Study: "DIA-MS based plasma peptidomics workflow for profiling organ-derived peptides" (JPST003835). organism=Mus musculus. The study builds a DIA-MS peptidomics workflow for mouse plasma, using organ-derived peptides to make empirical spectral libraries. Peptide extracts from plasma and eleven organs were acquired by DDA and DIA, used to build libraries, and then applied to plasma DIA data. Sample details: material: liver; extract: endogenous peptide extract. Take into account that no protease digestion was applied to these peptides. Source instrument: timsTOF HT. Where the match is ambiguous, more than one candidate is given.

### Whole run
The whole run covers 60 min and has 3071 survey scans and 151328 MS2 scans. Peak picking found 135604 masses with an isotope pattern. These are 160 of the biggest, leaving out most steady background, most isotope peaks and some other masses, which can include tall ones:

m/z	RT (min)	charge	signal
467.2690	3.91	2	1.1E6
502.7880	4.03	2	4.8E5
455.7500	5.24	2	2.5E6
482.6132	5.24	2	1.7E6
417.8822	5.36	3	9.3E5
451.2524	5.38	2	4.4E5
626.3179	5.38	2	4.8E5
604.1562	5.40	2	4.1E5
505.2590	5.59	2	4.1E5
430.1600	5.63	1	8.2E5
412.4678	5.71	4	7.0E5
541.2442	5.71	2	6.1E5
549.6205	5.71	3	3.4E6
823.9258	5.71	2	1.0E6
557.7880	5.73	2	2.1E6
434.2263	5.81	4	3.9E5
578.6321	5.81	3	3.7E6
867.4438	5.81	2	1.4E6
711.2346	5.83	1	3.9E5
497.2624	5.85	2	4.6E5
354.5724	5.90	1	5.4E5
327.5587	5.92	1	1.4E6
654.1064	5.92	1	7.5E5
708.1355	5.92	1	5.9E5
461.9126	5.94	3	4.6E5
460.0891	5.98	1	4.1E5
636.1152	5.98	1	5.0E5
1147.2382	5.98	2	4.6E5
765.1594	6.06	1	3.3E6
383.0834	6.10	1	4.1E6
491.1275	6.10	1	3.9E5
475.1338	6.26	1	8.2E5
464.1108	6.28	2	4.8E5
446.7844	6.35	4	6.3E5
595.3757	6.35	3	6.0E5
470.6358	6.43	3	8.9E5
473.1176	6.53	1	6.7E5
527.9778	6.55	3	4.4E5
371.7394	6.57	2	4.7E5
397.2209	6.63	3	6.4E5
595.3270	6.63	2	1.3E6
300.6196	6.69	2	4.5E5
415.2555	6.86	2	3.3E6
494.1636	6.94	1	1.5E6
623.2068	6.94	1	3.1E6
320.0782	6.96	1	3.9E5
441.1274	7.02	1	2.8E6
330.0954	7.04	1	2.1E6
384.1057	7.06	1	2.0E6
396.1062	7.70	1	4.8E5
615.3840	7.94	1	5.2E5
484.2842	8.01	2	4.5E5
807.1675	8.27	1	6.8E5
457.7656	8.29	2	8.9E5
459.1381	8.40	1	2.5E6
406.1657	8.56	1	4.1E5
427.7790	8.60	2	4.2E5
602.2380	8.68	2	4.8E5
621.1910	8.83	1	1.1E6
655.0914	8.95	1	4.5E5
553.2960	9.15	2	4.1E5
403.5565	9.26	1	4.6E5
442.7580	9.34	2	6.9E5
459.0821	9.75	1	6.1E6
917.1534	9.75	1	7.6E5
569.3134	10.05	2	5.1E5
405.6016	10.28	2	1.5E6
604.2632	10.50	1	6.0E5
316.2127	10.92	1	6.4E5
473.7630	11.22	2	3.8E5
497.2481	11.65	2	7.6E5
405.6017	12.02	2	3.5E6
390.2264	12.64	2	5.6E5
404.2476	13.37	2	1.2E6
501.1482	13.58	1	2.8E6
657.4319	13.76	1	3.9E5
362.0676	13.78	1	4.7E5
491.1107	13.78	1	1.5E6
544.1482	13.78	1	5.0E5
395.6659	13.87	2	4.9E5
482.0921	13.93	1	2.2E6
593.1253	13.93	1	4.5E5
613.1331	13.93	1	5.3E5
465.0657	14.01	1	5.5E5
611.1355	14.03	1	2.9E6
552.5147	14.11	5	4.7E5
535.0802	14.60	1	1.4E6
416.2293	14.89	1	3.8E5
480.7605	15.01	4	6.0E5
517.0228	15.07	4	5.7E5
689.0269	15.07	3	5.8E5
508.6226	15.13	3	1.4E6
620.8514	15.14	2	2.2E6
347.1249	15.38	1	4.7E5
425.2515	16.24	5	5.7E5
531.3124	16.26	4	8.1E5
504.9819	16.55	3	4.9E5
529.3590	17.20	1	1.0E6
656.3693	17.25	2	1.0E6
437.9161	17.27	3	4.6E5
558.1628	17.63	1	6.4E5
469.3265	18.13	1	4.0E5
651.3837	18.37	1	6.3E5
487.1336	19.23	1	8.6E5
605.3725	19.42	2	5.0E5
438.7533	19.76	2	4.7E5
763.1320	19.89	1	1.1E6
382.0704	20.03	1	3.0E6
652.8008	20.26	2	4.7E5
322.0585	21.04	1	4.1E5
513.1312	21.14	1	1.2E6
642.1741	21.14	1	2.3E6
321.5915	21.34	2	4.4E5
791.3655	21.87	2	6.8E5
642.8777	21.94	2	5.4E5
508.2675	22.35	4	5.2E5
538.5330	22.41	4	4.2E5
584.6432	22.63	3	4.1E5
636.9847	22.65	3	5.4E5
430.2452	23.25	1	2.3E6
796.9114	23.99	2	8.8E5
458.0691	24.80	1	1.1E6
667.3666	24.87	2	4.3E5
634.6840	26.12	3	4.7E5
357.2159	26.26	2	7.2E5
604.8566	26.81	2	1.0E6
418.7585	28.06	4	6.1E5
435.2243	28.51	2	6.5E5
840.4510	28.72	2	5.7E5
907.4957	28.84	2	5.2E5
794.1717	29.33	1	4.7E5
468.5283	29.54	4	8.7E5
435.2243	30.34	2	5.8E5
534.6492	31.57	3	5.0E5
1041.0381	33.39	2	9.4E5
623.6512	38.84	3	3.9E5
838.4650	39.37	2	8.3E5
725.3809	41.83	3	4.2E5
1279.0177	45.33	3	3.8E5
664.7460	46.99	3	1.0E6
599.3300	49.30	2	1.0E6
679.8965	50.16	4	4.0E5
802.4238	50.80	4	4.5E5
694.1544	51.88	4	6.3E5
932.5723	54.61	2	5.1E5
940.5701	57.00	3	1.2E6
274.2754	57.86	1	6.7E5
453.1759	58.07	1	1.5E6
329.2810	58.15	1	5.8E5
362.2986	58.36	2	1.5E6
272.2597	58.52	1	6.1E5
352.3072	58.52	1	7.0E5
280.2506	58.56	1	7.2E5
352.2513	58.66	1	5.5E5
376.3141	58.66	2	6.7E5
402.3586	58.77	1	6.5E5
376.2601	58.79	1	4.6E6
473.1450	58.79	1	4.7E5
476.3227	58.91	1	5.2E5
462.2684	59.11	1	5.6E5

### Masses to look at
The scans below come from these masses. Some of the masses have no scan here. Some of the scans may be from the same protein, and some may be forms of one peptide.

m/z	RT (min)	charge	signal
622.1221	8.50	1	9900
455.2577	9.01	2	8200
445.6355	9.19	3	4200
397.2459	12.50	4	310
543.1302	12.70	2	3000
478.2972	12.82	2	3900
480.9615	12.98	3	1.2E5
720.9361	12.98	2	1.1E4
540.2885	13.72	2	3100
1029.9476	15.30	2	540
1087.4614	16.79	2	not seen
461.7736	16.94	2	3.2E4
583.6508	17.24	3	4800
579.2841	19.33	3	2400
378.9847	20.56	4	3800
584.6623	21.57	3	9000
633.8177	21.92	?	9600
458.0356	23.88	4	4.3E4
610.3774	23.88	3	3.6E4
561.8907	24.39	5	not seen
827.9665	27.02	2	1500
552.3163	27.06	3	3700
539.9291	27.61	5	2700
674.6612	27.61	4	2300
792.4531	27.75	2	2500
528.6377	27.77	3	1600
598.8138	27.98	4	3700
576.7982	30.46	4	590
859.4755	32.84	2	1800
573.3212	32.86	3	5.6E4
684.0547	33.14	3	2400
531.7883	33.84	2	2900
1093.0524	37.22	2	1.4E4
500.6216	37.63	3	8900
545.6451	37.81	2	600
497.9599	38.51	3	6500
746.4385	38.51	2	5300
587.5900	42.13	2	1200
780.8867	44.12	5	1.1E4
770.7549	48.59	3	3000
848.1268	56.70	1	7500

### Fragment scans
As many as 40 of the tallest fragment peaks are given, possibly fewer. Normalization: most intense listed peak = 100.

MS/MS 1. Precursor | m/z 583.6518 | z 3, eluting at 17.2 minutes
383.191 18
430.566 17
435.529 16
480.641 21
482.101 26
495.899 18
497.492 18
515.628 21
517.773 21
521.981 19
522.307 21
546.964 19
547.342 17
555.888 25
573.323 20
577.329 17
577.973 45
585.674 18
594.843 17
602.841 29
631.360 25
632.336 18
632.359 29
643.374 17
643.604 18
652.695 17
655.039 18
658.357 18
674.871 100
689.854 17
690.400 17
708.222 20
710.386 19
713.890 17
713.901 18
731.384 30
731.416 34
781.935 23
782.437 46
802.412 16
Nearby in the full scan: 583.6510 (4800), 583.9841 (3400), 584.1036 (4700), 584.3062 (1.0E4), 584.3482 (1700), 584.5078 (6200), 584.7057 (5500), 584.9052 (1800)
Top hit: DATLSGKRMQSLSLNK (fairly high)
Protein: 28 kDa heat- and acid-stable phosphoprotein (Pdap1, Q3UHX2)
Explained peaks: 383.191 b4-H2O | 577.973 precursor-NH3³⁺ | 602.841 y10²⁺ | 631.360 y11²⁺ | 643.374 y6-H2O | 674.871 y12²⁺ | 731.416 y13²⁺ | 781.935 y14²⁺

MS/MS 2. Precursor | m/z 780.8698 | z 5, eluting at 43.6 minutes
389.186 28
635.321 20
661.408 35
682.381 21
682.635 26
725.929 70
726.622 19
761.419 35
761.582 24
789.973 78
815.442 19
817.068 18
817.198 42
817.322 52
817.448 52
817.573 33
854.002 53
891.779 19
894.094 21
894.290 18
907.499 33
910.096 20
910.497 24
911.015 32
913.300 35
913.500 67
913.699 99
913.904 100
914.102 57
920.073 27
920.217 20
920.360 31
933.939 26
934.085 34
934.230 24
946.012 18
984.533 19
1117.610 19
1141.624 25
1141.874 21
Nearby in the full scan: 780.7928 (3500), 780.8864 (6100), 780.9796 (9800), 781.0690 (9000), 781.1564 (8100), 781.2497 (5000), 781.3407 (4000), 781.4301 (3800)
Top hit: not identified

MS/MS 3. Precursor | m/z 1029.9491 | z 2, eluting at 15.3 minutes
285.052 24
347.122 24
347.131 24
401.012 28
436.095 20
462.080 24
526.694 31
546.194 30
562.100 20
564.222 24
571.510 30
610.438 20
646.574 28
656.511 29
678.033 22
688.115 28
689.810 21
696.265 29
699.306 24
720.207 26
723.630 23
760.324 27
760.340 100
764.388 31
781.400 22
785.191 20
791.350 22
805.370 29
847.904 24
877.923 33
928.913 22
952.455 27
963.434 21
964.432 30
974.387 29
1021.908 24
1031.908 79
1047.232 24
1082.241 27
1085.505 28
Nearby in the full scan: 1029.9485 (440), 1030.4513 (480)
Top hit: EEEEEEAKPVEPVEETAD (low)
Protein: Mitochondrial intermembrane space import and assembly protein 40 (Chchd4, Q8VEA4), if the peptide is right
Explained peaks: 564.222 y5 | 689.810 b12-H2O²⁺ | 760.340 y7 | 963.434 b17²⁺ | 1085.505 y10

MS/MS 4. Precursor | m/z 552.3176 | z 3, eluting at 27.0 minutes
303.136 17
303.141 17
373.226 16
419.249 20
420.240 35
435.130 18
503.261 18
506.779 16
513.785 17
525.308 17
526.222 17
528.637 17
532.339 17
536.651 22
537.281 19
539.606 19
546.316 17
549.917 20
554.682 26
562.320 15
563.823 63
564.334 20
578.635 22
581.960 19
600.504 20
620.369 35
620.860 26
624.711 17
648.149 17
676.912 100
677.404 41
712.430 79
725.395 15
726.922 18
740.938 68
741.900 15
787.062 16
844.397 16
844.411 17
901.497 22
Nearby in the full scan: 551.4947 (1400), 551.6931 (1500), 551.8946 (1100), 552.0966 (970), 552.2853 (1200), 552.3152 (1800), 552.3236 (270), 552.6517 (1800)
Top hit: SSGALLPKPQM[Oxidation]RGLLA (fairly high)
Protein: Cytochrome c oxidase subunit 6C (Cox6c, Q9CPQ1)
Explained peaks: 546.316 precursor-H2O³⁺ | 563.823 y10²⁺ | 620.369 y11²⁺ | 676.912 y12²⁺ | 712.430 y13²⁺ | 740.938 y14²⁺ | 901.497 y8

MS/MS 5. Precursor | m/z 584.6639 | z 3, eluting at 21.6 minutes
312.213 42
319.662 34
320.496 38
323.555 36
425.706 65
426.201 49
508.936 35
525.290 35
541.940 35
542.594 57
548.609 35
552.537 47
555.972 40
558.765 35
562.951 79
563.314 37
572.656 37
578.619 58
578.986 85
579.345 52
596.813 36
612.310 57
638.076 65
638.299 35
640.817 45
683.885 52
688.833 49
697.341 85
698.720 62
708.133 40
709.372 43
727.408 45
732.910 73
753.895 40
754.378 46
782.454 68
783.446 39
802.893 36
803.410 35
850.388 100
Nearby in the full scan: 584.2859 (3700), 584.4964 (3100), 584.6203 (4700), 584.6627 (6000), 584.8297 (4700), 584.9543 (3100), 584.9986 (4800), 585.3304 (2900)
Top hit: STVKAENNDGIHIILK (low)
Protein: Upstream-binding protein 1 (Ubp1, Q811S7), if the peptide is right
Explained peaks: 312.213 y5²⁺ | 578.986 precursor-NH3³⁺ | 732.910 y13²⁺ | 782.454 y14²⁺

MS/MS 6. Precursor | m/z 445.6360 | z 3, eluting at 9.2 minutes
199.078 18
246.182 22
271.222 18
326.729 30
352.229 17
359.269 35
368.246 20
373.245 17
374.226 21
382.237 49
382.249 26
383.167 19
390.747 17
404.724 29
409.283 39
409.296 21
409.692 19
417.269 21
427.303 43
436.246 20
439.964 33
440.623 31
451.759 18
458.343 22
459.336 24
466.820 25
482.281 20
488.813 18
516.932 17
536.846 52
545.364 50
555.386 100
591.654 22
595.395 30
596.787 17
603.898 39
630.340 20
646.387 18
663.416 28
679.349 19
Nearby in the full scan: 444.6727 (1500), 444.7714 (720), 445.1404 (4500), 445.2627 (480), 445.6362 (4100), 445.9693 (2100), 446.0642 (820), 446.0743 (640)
Top hit: KGKLPKQPVIVK (high)
Protein: Large ribosomal subunit protein uL15 (Rpl27a, P14115)
Explained peaks: 246.182 y2 | 326.729 b6²⁺ | 359.269 y3 | 382.249 b7-NH3²⁺ | 409.283 internal PVIV | 409.296 b4-H2O | 427.303 b4 | 439.964 precursor-NH3³⁺ | 488.813 b9²⁺ | 536.846 b10-NH3²⁺ | 545.364 b10²⁺ | 555.386 y5 | 595.395 y11-NH3²⁺ | 603.898 y11²⁺ | 663.416 internal PKQPVI

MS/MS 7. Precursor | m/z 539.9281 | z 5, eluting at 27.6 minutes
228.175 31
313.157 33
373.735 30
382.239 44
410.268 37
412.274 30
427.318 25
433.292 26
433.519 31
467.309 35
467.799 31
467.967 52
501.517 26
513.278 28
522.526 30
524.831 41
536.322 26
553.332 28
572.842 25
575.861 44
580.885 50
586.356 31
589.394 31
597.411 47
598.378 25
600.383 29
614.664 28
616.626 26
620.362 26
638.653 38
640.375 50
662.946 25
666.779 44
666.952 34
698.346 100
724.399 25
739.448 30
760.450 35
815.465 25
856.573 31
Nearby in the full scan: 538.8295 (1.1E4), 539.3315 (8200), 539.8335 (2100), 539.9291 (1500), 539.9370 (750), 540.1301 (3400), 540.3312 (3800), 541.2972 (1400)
Top hit: SGYYKVLGKGKLPKQPVIVKAKFF (fairly high)
Protein: Large ribosomal subunit protein uL15 (Rpl27a, P14115)
Explained peaks: 313.157 y2 | 467.799 y8-NH3²⁺ | 467.967 y12³⁺ | 524.831 y9²⁺ | 536.322 precursor-H2O⁵⁺ | 640.375 y5 | 698.346 b6 | 739.448 y6 | 760.450 b14²⁺ | 815.465 b15-H2O²⁺

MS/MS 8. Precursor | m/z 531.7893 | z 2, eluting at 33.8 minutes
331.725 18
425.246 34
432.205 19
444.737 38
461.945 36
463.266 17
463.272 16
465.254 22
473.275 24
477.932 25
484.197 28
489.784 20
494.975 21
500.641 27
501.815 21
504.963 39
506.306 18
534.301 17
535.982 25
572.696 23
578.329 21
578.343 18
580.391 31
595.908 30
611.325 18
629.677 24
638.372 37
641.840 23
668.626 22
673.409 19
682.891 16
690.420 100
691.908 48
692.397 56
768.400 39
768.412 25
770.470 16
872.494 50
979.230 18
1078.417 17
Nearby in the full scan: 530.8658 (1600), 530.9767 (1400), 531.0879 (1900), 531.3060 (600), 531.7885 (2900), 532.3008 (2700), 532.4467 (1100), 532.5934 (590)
Top hit: [Acetyl]-MQAGKPILY (fairly high)
Protein: Maleylacetoacetate isomerase (Gstz1, Q9WVL0)
Explained peaks: 690.420 y6 | 768.412 b7 | 872.494 y8-NH3

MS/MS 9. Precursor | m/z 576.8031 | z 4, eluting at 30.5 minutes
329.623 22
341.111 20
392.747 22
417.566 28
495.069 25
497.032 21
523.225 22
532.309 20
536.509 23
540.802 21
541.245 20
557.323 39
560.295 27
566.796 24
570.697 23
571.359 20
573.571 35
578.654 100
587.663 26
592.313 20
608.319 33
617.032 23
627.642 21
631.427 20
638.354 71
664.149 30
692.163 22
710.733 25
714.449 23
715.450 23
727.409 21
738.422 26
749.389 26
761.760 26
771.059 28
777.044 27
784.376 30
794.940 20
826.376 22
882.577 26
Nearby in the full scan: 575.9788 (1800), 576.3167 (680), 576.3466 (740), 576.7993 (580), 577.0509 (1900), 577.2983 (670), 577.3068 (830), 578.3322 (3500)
Top hit: HSASGTPTSIKSADNLVSGFSLK (low)
Protein: Plasma kallikrein (Klkb1, P26262), if the peptide is right
Explained peaks: 523.225 b6-H2O | 541.245 b6 | 566.796 y11-H2O²⁺ | 638.354 y6 | 784.376 b16²⁺ | 826.376 b9

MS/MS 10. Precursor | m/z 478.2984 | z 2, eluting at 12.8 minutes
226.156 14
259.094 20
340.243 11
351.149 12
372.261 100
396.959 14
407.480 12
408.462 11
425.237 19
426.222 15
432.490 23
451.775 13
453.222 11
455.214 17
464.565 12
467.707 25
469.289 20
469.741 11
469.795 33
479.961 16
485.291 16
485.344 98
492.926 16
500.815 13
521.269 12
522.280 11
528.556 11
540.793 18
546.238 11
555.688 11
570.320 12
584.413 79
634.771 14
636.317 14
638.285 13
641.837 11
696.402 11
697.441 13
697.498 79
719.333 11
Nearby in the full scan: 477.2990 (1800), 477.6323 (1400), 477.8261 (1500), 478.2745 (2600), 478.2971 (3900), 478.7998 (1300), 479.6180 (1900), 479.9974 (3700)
Top hit: EEIVIPKK (high)
Protein: Small ribosomal subunit protein mS39 (Ptcd3, Q14C51)
Explained peaks: 226.156 internal PK | 259.094 b2 | 372.261 y3 | 469.289 precursor-H2O²⁺ | 485.344 y4 | 584.413 y5 | 697.498 y6

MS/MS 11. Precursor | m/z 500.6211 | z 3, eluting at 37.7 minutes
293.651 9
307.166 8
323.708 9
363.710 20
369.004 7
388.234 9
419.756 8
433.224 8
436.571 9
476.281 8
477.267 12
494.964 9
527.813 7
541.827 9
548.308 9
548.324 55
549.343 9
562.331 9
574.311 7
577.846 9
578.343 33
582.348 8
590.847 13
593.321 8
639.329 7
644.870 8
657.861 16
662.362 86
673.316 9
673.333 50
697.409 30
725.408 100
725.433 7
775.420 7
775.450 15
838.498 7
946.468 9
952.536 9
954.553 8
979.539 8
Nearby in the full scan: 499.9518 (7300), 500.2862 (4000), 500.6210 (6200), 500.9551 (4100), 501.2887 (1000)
Top hit: GRPPLGFLNPRLY (fairly high)
Protein: Tripeptidyl-peptidase 1 (Tpp1, O89023)
Explained peaks: 388.234 y6²⁺ | 419.756 b8²⁺ | 548.324 y4 | 578.343 b6 | 662.362 y5 | 725.408 b7 | 775.450 y6 | 838.498 b8 | 952.536 b9 | 979.539 y8

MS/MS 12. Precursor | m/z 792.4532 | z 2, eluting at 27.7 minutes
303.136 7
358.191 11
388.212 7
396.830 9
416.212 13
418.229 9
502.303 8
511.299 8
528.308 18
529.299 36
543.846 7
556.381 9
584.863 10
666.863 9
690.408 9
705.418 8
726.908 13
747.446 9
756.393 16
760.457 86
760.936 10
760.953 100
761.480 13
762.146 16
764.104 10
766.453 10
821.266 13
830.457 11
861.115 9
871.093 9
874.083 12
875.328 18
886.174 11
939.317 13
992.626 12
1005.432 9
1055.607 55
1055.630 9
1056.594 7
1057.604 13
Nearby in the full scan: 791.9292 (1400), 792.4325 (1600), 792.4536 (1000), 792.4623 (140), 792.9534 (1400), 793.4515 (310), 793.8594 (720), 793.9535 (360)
Relative to scan 4, the neutral mass is about 71.04 Da lighter. Shifted by that mass, divided by the ion's charge: scan 4's y8 to 830.457 (y7 here), y10²⁺ to 528.308 (y9²⁺ here), y14²⁺ to 705.418 (y13²⁺ here).
Top hit: SSGALLPKPQM[Oxidation]RGLL (fairly high)
Protein: Cytochrome c oxidase subunit 6C (Cox6c, Q9CPQ1)
Explained peaks: 416.212 b5 | 528.308 y9²⁺ | 529.299 b6 | 705.418 y13²⁺ | 726.908 b14²⁺ | 760.457 precursor-CH4SO²⁺ | 760.953 precursor-CH4SO²⁺+i | 830.457 y7 | 1055.607 y9

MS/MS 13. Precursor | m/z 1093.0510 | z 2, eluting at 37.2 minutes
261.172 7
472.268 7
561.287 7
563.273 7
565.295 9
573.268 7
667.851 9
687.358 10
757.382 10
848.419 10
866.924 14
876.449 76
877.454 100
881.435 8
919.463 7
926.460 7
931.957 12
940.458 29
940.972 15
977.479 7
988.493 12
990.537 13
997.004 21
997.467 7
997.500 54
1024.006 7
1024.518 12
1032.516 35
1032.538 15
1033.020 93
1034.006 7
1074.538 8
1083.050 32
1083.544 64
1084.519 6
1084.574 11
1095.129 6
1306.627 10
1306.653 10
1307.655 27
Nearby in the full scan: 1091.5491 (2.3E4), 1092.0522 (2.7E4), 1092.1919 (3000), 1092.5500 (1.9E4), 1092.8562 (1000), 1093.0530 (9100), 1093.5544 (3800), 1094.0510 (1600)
Top hit: no peptide assigned

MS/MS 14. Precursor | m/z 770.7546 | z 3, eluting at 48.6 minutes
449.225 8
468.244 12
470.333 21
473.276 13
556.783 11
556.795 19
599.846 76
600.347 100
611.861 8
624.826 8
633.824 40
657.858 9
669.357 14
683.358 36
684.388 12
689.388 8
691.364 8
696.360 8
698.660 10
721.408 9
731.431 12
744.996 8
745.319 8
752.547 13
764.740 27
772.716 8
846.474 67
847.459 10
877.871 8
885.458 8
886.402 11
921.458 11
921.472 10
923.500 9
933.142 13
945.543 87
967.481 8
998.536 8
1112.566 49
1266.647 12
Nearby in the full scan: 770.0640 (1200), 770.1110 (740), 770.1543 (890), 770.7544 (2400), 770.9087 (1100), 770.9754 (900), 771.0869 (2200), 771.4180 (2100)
Top hit: LLYHVEELDPGVVDNFPLLK (fairly high)
Protein: Glutathione S-transferase A3 (Gsta3, P30115)
Explained peaks: 468.244 internal PGVVD | 470.333 y4 | 473.276 y8²⁺ | 556.783 b9²⁺ | 599.846 y11²⁺ | 600.347 y11²⁺+i | 633.824 b11²⁺ | 683.358 b12²⁺ | 846.474 y7 | 945.543 y8 | 1112.566 b9 | 1266.647 b11

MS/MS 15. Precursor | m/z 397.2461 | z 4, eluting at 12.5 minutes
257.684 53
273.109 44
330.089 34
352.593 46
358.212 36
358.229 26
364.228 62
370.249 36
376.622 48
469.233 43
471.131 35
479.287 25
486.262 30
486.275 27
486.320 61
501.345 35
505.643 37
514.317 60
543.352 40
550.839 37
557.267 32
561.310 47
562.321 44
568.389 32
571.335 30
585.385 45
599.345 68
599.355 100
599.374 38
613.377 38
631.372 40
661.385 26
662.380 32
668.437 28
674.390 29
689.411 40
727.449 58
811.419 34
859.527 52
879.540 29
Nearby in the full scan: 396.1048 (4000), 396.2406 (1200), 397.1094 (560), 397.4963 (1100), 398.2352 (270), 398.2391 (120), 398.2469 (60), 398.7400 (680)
Top hit: AKRASVFVKLQKPN (high)
Protein: Hsc70-interacting protein (St13, Q99L47)
Explained peaks: 358.212 y3 | 358.229 y9³⁺ | 364.228 y6²⁺ | 370.249 internal KLQ | 469.233 y4-NH3 | 486.262 y4 | 486.320 a5 | 505.643 y13³⁺ | 514.317 b5 | 571.335 y10-H2O²⁺ | 585.385 a6 | 599.355 y5 | 613.377 b6 | 727.449 y6 | 859.527 b8

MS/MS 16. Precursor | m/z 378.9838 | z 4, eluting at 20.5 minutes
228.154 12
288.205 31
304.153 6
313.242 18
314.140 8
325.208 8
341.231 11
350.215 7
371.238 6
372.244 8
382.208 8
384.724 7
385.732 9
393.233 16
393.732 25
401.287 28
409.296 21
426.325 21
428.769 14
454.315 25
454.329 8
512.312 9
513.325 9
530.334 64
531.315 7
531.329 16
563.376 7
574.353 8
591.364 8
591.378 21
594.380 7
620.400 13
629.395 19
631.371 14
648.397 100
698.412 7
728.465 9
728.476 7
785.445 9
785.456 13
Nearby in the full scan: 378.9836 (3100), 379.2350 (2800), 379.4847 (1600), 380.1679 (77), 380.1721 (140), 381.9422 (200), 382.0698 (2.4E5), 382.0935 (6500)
Top hit: RALLHGHVVELLR (high)
Protein: Glycerol-3-phosphate acyltransferase 1, mitochondrial (Gpam, Q61586)
Explained peaks: 288.205 y2 | 341.231 b3 | 384.724 b7-NH3²⁺ | 393.233 b7²⁺ | 401.287 y3 | 454.315 b4 | 512.312 y4-H2O | 530.334 y4 | 563.376 a5 | 574.353 b5-NH3 | 591.378 b5 | 620.400 a6 | 629.395 y5 | 631.371 b6-NH3 | 648.397 b6 | 728.465 y6 | 785.456 b7

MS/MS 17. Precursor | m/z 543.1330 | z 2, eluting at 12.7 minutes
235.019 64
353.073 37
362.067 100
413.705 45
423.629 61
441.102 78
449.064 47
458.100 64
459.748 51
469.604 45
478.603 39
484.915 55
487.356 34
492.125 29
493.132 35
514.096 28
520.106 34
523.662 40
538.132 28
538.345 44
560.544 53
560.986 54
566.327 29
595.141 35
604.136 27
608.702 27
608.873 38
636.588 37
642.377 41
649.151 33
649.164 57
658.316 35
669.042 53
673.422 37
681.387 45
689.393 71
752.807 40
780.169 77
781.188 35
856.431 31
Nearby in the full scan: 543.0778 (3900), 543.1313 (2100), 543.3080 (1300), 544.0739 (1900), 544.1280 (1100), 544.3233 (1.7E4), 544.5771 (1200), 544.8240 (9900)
Top hit: none found

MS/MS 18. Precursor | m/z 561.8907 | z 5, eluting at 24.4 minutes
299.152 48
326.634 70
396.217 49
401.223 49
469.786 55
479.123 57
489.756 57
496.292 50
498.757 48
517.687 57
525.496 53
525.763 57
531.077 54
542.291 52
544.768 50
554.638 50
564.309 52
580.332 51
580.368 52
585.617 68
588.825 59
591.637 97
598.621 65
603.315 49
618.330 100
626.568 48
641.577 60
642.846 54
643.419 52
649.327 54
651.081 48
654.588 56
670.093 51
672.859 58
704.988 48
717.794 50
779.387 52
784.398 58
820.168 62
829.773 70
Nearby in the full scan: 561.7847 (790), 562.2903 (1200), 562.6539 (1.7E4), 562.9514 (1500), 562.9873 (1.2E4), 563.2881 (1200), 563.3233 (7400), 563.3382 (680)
Top hit: no reliable match

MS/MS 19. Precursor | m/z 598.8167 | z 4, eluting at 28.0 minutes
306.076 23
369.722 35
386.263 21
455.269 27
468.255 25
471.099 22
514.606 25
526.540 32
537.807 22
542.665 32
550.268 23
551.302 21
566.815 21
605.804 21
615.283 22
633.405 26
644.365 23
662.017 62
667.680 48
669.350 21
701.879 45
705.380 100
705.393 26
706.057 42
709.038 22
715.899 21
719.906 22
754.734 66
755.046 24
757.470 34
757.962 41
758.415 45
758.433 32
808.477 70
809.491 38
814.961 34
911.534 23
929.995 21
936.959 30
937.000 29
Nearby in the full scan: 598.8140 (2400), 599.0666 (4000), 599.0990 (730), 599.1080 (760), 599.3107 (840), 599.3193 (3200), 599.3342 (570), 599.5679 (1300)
Top hit: MFLQDEIIDKSYTPSKIRHA (fairly high)
Protein: Sorting nexin-3 (Snx3, O70492)
Explained peaks: 455.269 y8²⁺ | 468.255 y12³⁺ | 644.365 y11²⁺ | 667.680 y17³⁺ | 701.879 y12²⁺ | 705.380 y18³⁺ | 758.415 y13²⁺ | 808.477 y7 | 814.961 y14²⁺ | 937.000 y16²⁺

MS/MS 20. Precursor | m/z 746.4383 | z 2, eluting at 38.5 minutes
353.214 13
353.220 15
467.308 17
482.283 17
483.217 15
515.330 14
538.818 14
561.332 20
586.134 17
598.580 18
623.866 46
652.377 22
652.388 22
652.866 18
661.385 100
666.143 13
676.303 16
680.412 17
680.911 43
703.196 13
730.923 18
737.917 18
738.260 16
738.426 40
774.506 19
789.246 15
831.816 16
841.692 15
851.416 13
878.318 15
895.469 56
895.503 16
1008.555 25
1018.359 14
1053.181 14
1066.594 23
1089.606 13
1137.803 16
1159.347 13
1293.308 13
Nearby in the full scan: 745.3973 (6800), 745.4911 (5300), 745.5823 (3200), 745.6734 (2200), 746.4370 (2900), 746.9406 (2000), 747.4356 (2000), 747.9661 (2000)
Top hit: GILSLINEHRILN (high)
Protein: Tripeptidyl-peptidase 1 (Tpp1, O89023)
Explained peaks: 353.220 b4-H2O | 515.330 y4 | 561.332 y9²⁺ | 623.866 b11²⁺ | 652.377 y11-H2O²⁺ | 652.388 y5 | 652.866 y11-NH3²⁺ | 661.385 y11²⁺ | 680.412 b12²⁺ | 737.917 precursor-NH3²⁺ | 895.469 y7 | 1008.555 y8

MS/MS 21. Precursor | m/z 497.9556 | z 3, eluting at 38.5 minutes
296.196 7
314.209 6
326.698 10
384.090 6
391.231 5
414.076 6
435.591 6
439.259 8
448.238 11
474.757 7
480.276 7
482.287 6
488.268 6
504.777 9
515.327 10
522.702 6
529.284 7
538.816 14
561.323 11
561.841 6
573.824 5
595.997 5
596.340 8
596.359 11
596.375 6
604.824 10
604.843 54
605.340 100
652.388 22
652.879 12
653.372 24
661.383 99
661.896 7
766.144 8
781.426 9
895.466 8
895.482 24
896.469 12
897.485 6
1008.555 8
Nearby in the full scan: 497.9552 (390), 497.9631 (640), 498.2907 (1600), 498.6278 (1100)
Same neutral mass as scan 20, in a different charge state and at about the same time. Recurring here: scan 20's y4, y5, y7, y8, y9²⁺ and y11²⁺.
Top hit: GILSLINEHRILN (fairly high)
Protein: Tripeptidyl-peptidase 1 (Tpp1, O89023)
Explained peaks: 296.196 internal ILS-H2O | 314.209 internal ILS | 326.698 y5²⁺ | 448.238 y7²⁺ | 480.276 b9-H2O²⁺ | 504.777 y8²⁺ | 515.327 y4 | 561.323 y9²⁺ | 604.843 y10²⁺ | 652.388 y5 | 652.879 y11-NH3²⁺ | 661.383 y11²⁺ | 781.426 y6 | 895.482 y7 | 1008.555 y8

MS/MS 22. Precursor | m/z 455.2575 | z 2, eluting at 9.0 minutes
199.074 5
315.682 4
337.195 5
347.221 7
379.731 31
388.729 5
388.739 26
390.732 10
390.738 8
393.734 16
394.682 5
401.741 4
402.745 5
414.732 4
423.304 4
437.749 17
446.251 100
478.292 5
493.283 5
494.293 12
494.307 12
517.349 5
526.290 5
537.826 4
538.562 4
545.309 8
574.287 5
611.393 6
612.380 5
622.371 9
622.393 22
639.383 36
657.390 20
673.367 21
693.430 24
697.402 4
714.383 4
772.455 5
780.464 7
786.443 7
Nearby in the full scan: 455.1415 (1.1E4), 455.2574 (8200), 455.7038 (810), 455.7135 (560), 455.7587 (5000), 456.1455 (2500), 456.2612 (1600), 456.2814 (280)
Top hit: ESAKKIFS (high)
Protein: Glutathione S-transferase A3 (Gsta3, P30115)
Explained peaks: 199.074 b2-H2O | 347.221 y6²⁺ | 390.732 y7²⁺ | 393.734 b7-H2O²⁺ | 446.251 precursor-H2O²⁺ | 494.293 y4 | 517.349 internal KKIF | 526.290 b5-H2O | 622.393 y5 | 639.383 b6-H2O | 657.390 b6 | 693.430 y6 | 780.464 y7 | 786.443 b7-H2O

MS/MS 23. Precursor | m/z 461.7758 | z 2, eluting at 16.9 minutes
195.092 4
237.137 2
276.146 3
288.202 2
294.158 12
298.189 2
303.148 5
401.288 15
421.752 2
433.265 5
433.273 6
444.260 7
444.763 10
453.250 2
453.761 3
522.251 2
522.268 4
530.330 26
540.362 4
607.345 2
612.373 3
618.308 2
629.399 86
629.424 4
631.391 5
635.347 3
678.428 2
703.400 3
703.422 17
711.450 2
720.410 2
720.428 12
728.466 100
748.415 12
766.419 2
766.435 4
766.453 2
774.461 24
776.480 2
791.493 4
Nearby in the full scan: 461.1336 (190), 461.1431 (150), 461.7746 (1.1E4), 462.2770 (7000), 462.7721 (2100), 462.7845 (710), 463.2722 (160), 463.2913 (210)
Relative to scan 16, the neutral mass is about 590.37 Da lighter. Shared peaks include scan 16's y2, y3, y4, y5 and y6.
Top hit: GHVVELLR (high)
Protein: Glycerol-3-phosphate acyltransferase 1, mitochondrial (Gpam, Q61586)
Explained peaks: 237.137 internal HV | 276.146 b3-H2O | 288.202 y2 | 294.158 b3 | 401.288 y3 | 433.265 y7²⁺ | 522.268 b5 | 530.330 y4 | 612.373 y5-NH3 | 629.399 y5 | 635.347 b6 | 711.450 y6-NH3 | 728.466 y6

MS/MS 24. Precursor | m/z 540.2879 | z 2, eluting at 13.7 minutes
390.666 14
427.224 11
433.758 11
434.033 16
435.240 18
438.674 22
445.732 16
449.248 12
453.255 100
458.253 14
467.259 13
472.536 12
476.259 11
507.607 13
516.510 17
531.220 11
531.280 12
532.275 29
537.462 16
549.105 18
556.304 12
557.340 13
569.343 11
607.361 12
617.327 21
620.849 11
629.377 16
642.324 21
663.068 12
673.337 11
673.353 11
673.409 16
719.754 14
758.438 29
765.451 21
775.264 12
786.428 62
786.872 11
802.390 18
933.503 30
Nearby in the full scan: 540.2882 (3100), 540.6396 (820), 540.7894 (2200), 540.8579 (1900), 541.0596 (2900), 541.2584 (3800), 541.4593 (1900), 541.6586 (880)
Top hit: EMRKAGIFQ (medium)
Protein: Cytochrome c oxidase subunit 6C (Cox6c, Q9CPQ1), if the peptide is right
Explained peaks: 458.253 b8-H2O²⁺ | 467.259 b8²⁺ | 531.280 precursor-H2O²⁺ | 673.337 b6 | 758.438 a7 | 786.428 b7 | 933.503 b8

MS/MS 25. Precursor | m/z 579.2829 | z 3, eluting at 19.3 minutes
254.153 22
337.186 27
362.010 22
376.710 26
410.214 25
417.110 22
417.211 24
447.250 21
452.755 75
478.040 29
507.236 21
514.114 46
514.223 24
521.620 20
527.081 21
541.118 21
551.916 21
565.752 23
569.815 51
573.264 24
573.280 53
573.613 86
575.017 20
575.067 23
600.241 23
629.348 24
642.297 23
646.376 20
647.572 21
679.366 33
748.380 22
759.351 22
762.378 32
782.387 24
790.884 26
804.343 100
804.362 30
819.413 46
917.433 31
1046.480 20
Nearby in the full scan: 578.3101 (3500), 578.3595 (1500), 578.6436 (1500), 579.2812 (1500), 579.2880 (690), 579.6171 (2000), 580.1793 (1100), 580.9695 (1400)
Top hit: NRYKQEIGFSNWGH (fairly high)
Protein: Mid1-interacting protein 1 (Mid1ip1, Q9CQ20)
Explained peaks: 410.214 b6²⁺ | 573.280 precursor-H2O³⁺ | 573.613 precursor-NH3³⁺ | 600.241 y5 | 762.378 b12²⁺ | 790.884 b13²⁺ | 804.343 y7 | 819.413 b6 | 917.433 y8 | 1046.480 y9

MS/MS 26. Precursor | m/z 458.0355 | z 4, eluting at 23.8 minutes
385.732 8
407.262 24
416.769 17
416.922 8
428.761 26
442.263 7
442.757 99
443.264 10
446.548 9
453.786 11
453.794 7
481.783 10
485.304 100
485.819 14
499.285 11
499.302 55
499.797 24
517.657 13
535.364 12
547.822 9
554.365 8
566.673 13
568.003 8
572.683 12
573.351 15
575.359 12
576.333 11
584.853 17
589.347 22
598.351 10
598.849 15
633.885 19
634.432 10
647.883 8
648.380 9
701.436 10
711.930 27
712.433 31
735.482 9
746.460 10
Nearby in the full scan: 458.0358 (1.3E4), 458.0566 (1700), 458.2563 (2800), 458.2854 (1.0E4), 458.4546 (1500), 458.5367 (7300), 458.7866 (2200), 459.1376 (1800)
Top hit: ALRSRVSNLPTVKKFL (high)
Protein: Glutathione S-transferase A3 (Gsta3, P30115)
Explained peaks: 385.732 b7²⁺ | 407.262 y3 | 416.769 y7²⁺ | 442.757 b8²⁺ | 499.302 b9²⁺ | 517.657 b14³⁺ | 535.364 y4 | 547.822 b10²⁺ | 554.365 internal PTVKK | 566.673 b15³⁺ | 589.347 b11-H2O²⁺ | 598.351 b11²⁺ | 634.432 y5 | 647.883 b12²⁺ | 648.380 b12²⁺+i | 701.436 y12²⁺ | 711.930 b13²⁺ | 712.433 b13²⁺+i | 735.482 y6

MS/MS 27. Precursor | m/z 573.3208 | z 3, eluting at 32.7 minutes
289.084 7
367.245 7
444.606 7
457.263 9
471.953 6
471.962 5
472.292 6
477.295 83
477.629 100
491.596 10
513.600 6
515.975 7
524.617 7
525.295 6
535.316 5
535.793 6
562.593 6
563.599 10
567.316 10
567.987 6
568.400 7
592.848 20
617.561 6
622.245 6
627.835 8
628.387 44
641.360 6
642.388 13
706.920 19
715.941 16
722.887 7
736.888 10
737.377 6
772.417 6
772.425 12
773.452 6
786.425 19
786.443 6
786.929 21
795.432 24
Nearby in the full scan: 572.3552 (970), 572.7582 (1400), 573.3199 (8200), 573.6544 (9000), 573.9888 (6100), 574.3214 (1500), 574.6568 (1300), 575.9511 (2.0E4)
Top hit: [Acetyl]-MDPRKVSELRAFVK (fairly high)
Protein: Hsc70-interacting protein (St13, Q99L47)
Explained peaks: 289.084 b2 | 367.245 y6²⁺ | 477.295 y12³⁺ | 477.629 y12³⁺+i | 567.316 precursor-H2O³⁺ | 627.835 b10²⁺ | 706.920 y12-NH3²⁺ | 736.888 b12²⁺ | 786.425 b13²⁺ | 786.929 b13²⁺+i

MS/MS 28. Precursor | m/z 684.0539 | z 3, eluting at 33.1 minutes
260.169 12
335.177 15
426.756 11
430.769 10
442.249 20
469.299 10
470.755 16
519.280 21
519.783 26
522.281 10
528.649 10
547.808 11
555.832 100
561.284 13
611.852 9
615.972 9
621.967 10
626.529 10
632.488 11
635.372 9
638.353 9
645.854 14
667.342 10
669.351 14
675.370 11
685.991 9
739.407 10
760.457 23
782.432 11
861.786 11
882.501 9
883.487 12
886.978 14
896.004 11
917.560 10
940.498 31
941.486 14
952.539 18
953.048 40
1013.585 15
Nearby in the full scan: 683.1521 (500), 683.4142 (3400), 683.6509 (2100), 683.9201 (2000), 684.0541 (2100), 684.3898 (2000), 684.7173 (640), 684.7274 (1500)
Top hit: [Acetyl]-SRHVFLTGPPGVGKTTLIQ (high)
Protein: Cancer-related nucleoside-triphosphatase homolog (Ntpcr, Q9CQA9)
Explained peaks: 335.177 b5²⁺ | 442.249 b7²⁺ | 470.755 b8²⁺ | 519.280 b9²⁺ | 519.783 b9²⁺+i | 522.281 b4 | 555.832 y11²⁺ | 645.854 b12²⁺ | 669.351 b5 | 760.457 y7 | 782.432 b6 | 883.487 b7 | 896.004 b17²⁺ | 940.498 b8 | 952.539 b18²⁺ | 953.048 b18²⁺+i | 1013.585 y10

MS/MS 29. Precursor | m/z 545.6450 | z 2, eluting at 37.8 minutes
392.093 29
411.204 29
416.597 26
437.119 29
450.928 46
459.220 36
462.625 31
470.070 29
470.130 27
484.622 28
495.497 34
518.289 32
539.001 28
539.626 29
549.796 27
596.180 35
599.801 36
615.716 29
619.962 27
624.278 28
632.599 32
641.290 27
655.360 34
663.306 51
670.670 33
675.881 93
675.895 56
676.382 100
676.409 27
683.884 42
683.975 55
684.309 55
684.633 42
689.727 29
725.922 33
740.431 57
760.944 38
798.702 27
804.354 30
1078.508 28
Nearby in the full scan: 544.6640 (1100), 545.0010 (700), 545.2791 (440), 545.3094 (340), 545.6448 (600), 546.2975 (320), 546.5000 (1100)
Top hit: no reliable match

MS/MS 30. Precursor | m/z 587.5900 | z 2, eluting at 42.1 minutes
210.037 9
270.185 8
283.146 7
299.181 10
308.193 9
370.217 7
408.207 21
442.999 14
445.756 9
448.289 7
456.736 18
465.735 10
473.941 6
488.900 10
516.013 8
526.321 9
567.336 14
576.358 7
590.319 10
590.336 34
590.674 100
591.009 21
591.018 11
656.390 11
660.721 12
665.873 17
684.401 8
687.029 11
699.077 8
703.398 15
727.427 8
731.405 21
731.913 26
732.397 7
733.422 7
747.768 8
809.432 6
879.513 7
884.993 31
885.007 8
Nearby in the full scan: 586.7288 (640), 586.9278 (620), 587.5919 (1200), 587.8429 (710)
Top hit: none found

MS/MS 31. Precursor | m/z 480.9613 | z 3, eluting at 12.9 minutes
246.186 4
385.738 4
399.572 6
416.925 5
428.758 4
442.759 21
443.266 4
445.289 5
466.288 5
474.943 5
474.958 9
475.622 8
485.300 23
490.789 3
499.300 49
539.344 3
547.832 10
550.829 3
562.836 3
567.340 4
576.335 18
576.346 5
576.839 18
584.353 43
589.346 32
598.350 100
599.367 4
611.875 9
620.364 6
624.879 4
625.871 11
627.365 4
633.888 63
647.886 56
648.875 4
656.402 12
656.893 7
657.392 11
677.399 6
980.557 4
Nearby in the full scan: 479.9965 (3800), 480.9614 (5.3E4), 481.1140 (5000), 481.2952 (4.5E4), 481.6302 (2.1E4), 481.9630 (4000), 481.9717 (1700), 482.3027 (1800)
Against scan 26, the neutral mass is about 388.25 Da lighter. Recurring here: scan 26's b7²⁺, b8²⁺, b9²⁺, b10²⁺, b11²⁺ and b12²⁺.
Top hit: ALRSRVSNLPTVK (high)
Protein: Glutathione S-transferase A3 (Gsta3, P30115)
Explained peaks: 385.738 b7²⁺ | 442.759 b8²⁺ | 474.958 precursor-H2O³⁺ | 490.789 b9-NH3²⁺ | 499.300 b9²⁺ | 547.832 b10²⁺ | 550.829 y10²⁺ | 567.340 b5-NH3 | 589.346 b11-H2O²⁺ | 598.350 b11²⁺ | 620.364 y11-NH3²⁺ | 647.886 b12²⁺ | 980.557 b9-NH3

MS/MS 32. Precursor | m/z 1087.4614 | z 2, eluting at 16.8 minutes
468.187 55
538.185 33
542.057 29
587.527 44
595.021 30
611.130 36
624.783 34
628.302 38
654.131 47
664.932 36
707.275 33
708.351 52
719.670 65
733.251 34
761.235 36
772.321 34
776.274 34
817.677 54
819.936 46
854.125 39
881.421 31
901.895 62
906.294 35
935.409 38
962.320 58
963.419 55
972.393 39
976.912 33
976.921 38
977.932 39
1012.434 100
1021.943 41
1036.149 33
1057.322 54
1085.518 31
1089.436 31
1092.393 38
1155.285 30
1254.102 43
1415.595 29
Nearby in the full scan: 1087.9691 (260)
Top hit: DEEEEEEAKPVEPVEETAD (low)
Protein: Mitochondrial intermembrane space import and assembly protein 40 (Chchd4, Q8VEA4), if the peptide is right
Explained peaks: 733.251 a6 | 761.235 b6 | 976.912 b17-NH3²⁺ | 1012.434 b18-NH3²⁺ | 1085.518 y10 | 1089.436 b9

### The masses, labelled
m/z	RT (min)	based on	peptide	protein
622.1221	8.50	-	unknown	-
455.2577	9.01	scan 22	ESAKKIFS	Gsta3
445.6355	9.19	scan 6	KGKLPKQPVIVK	Rpl27a
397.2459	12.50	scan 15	AKRASVFVKLQKPN	St13
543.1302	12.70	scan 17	unknown	-
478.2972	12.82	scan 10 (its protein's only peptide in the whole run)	EEIVIPKK	Ptcd3 (rests on one peptide)
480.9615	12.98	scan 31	ALRSRVSNLPTVK	Gsta3
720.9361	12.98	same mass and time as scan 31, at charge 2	ALRSRVSNLPTVK	Gsta3
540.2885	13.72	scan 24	EMRKAGIFQ (uncertain)	Cox6c, if the peptide is right
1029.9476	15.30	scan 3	EEEEEEAKPVEPVEETAD (uncertain)	Chchd4, if the peptide is right
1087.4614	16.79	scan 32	DEEEEEEAKPVEPVEETAD (only a guess)	Chchd4, if the peptide is right
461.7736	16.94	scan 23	GHVVELLR	Gpam
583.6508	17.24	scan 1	DATLSGKRMQSLSLNK	Pdap1
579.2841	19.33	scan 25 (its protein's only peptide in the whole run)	NRYKQEIGFSNWGH	Mid1ip1 (rests on one peptide)
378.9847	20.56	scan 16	RALLHGHVVELLR	Gpam
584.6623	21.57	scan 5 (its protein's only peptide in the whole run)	STVKAENNDGIHIILK (uncertain)	Ubp1, if the peptide is right (rests on one peptide)
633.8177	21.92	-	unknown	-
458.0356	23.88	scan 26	ALRSRVSNLPTVKKFL	Gsta3
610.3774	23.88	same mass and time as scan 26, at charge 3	ALRSRVSNLPTVKKFL	Gsta3
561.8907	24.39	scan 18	unknown	-
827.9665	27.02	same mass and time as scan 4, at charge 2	SSGALLPKPQM[Oxidation]RGLLA	Cox6c
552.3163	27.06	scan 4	SSGALLPKPQM[Oxidation]RGLLA	Cox6c
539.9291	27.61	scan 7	SGYYKVLGKGKLPKQPVIVKAKFF	Rpl27a
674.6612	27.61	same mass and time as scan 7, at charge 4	SGYYKVLGKGKLPKQPVIVKAKFF	Rpl27a
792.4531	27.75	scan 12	SSGALLPKPQM[Oxidation]RGLL	Cox6c
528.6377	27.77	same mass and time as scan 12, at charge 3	SSGALLPKPQM[Oxidation]RGLL	Cox6c
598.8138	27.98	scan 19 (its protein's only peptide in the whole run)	MFLQDEIIDKSYTPSKIRHA	Snx3 (rests on one peptide)
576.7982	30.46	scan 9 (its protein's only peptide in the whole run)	HSASGTPTSIKSADNLVSGFSLK (uncertain)	Klkb1, if the peptide is right (rests on one peptide)
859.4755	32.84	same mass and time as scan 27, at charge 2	[Acetyl]-MDPRKVSELRAFVK	St13
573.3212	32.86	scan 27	[Acetyl]-MDPRKVSELRAFVK	St13
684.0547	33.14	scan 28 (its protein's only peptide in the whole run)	[Acetyl]-SRHVFLTGPPGVGKTTLIQ	Ntpcr (rests on one peptide)
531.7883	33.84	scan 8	[Acetyl]-MQAGKPILY	Gstz1
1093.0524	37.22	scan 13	unknown	-
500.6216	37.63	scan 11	GRPPLGFLNPRLY	Tpp1
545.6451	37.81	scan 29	unknown	-
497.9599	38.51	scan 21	GILSLINEHRILN	Tpp1
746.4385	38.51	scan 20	GILSLINEHRILN	Tpp1
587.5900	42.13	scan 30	unknown	-
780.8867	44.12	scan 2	unknown	-
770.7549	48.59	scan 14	LLYHVEELDPGVVDNFPLLK	Gsta3
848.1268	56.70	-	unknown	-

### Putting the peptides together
- Scans 4 and 12: 2 peptides of Cytochrome c oxidase subunit 6C (Cox6c, Q9CPQ1). These scans cover residues 2-17 of its 76 residues. Scan 24 may belong here too.
- Scans 6 and 7: 2 peptides of Large ribosomal subunit protein uL15 (Rpl27a, P14115). These scans cover residues 106-129 of its 148 residues.
- Scans 11, 20 and 21: 2 peptides of Tripeptidyl-peptidase 1 (Tpp1, O89023). These scans cover residues 482-507 of its 562 residues.
- Scans 14, 22, 26 and 31: 4 peptides of Glutathione S-transferase A3 (Gsta3, P30115). These scans cover residues 163-198 and 214-221 of its 221 residues.
- Scans 15 and 27: 2 peptides of Hsc70-interacting protein (St13, Q99L47). These scans cover residues 1-14 and 151-164 of its 371 residues.
- Scans 16 and 23: 2 peptides of Glycerol-3-phosphate acyltransferase 1, mitochondrial (Gpam, Q61586). These scans cover residues 293-305 of its 827 residues.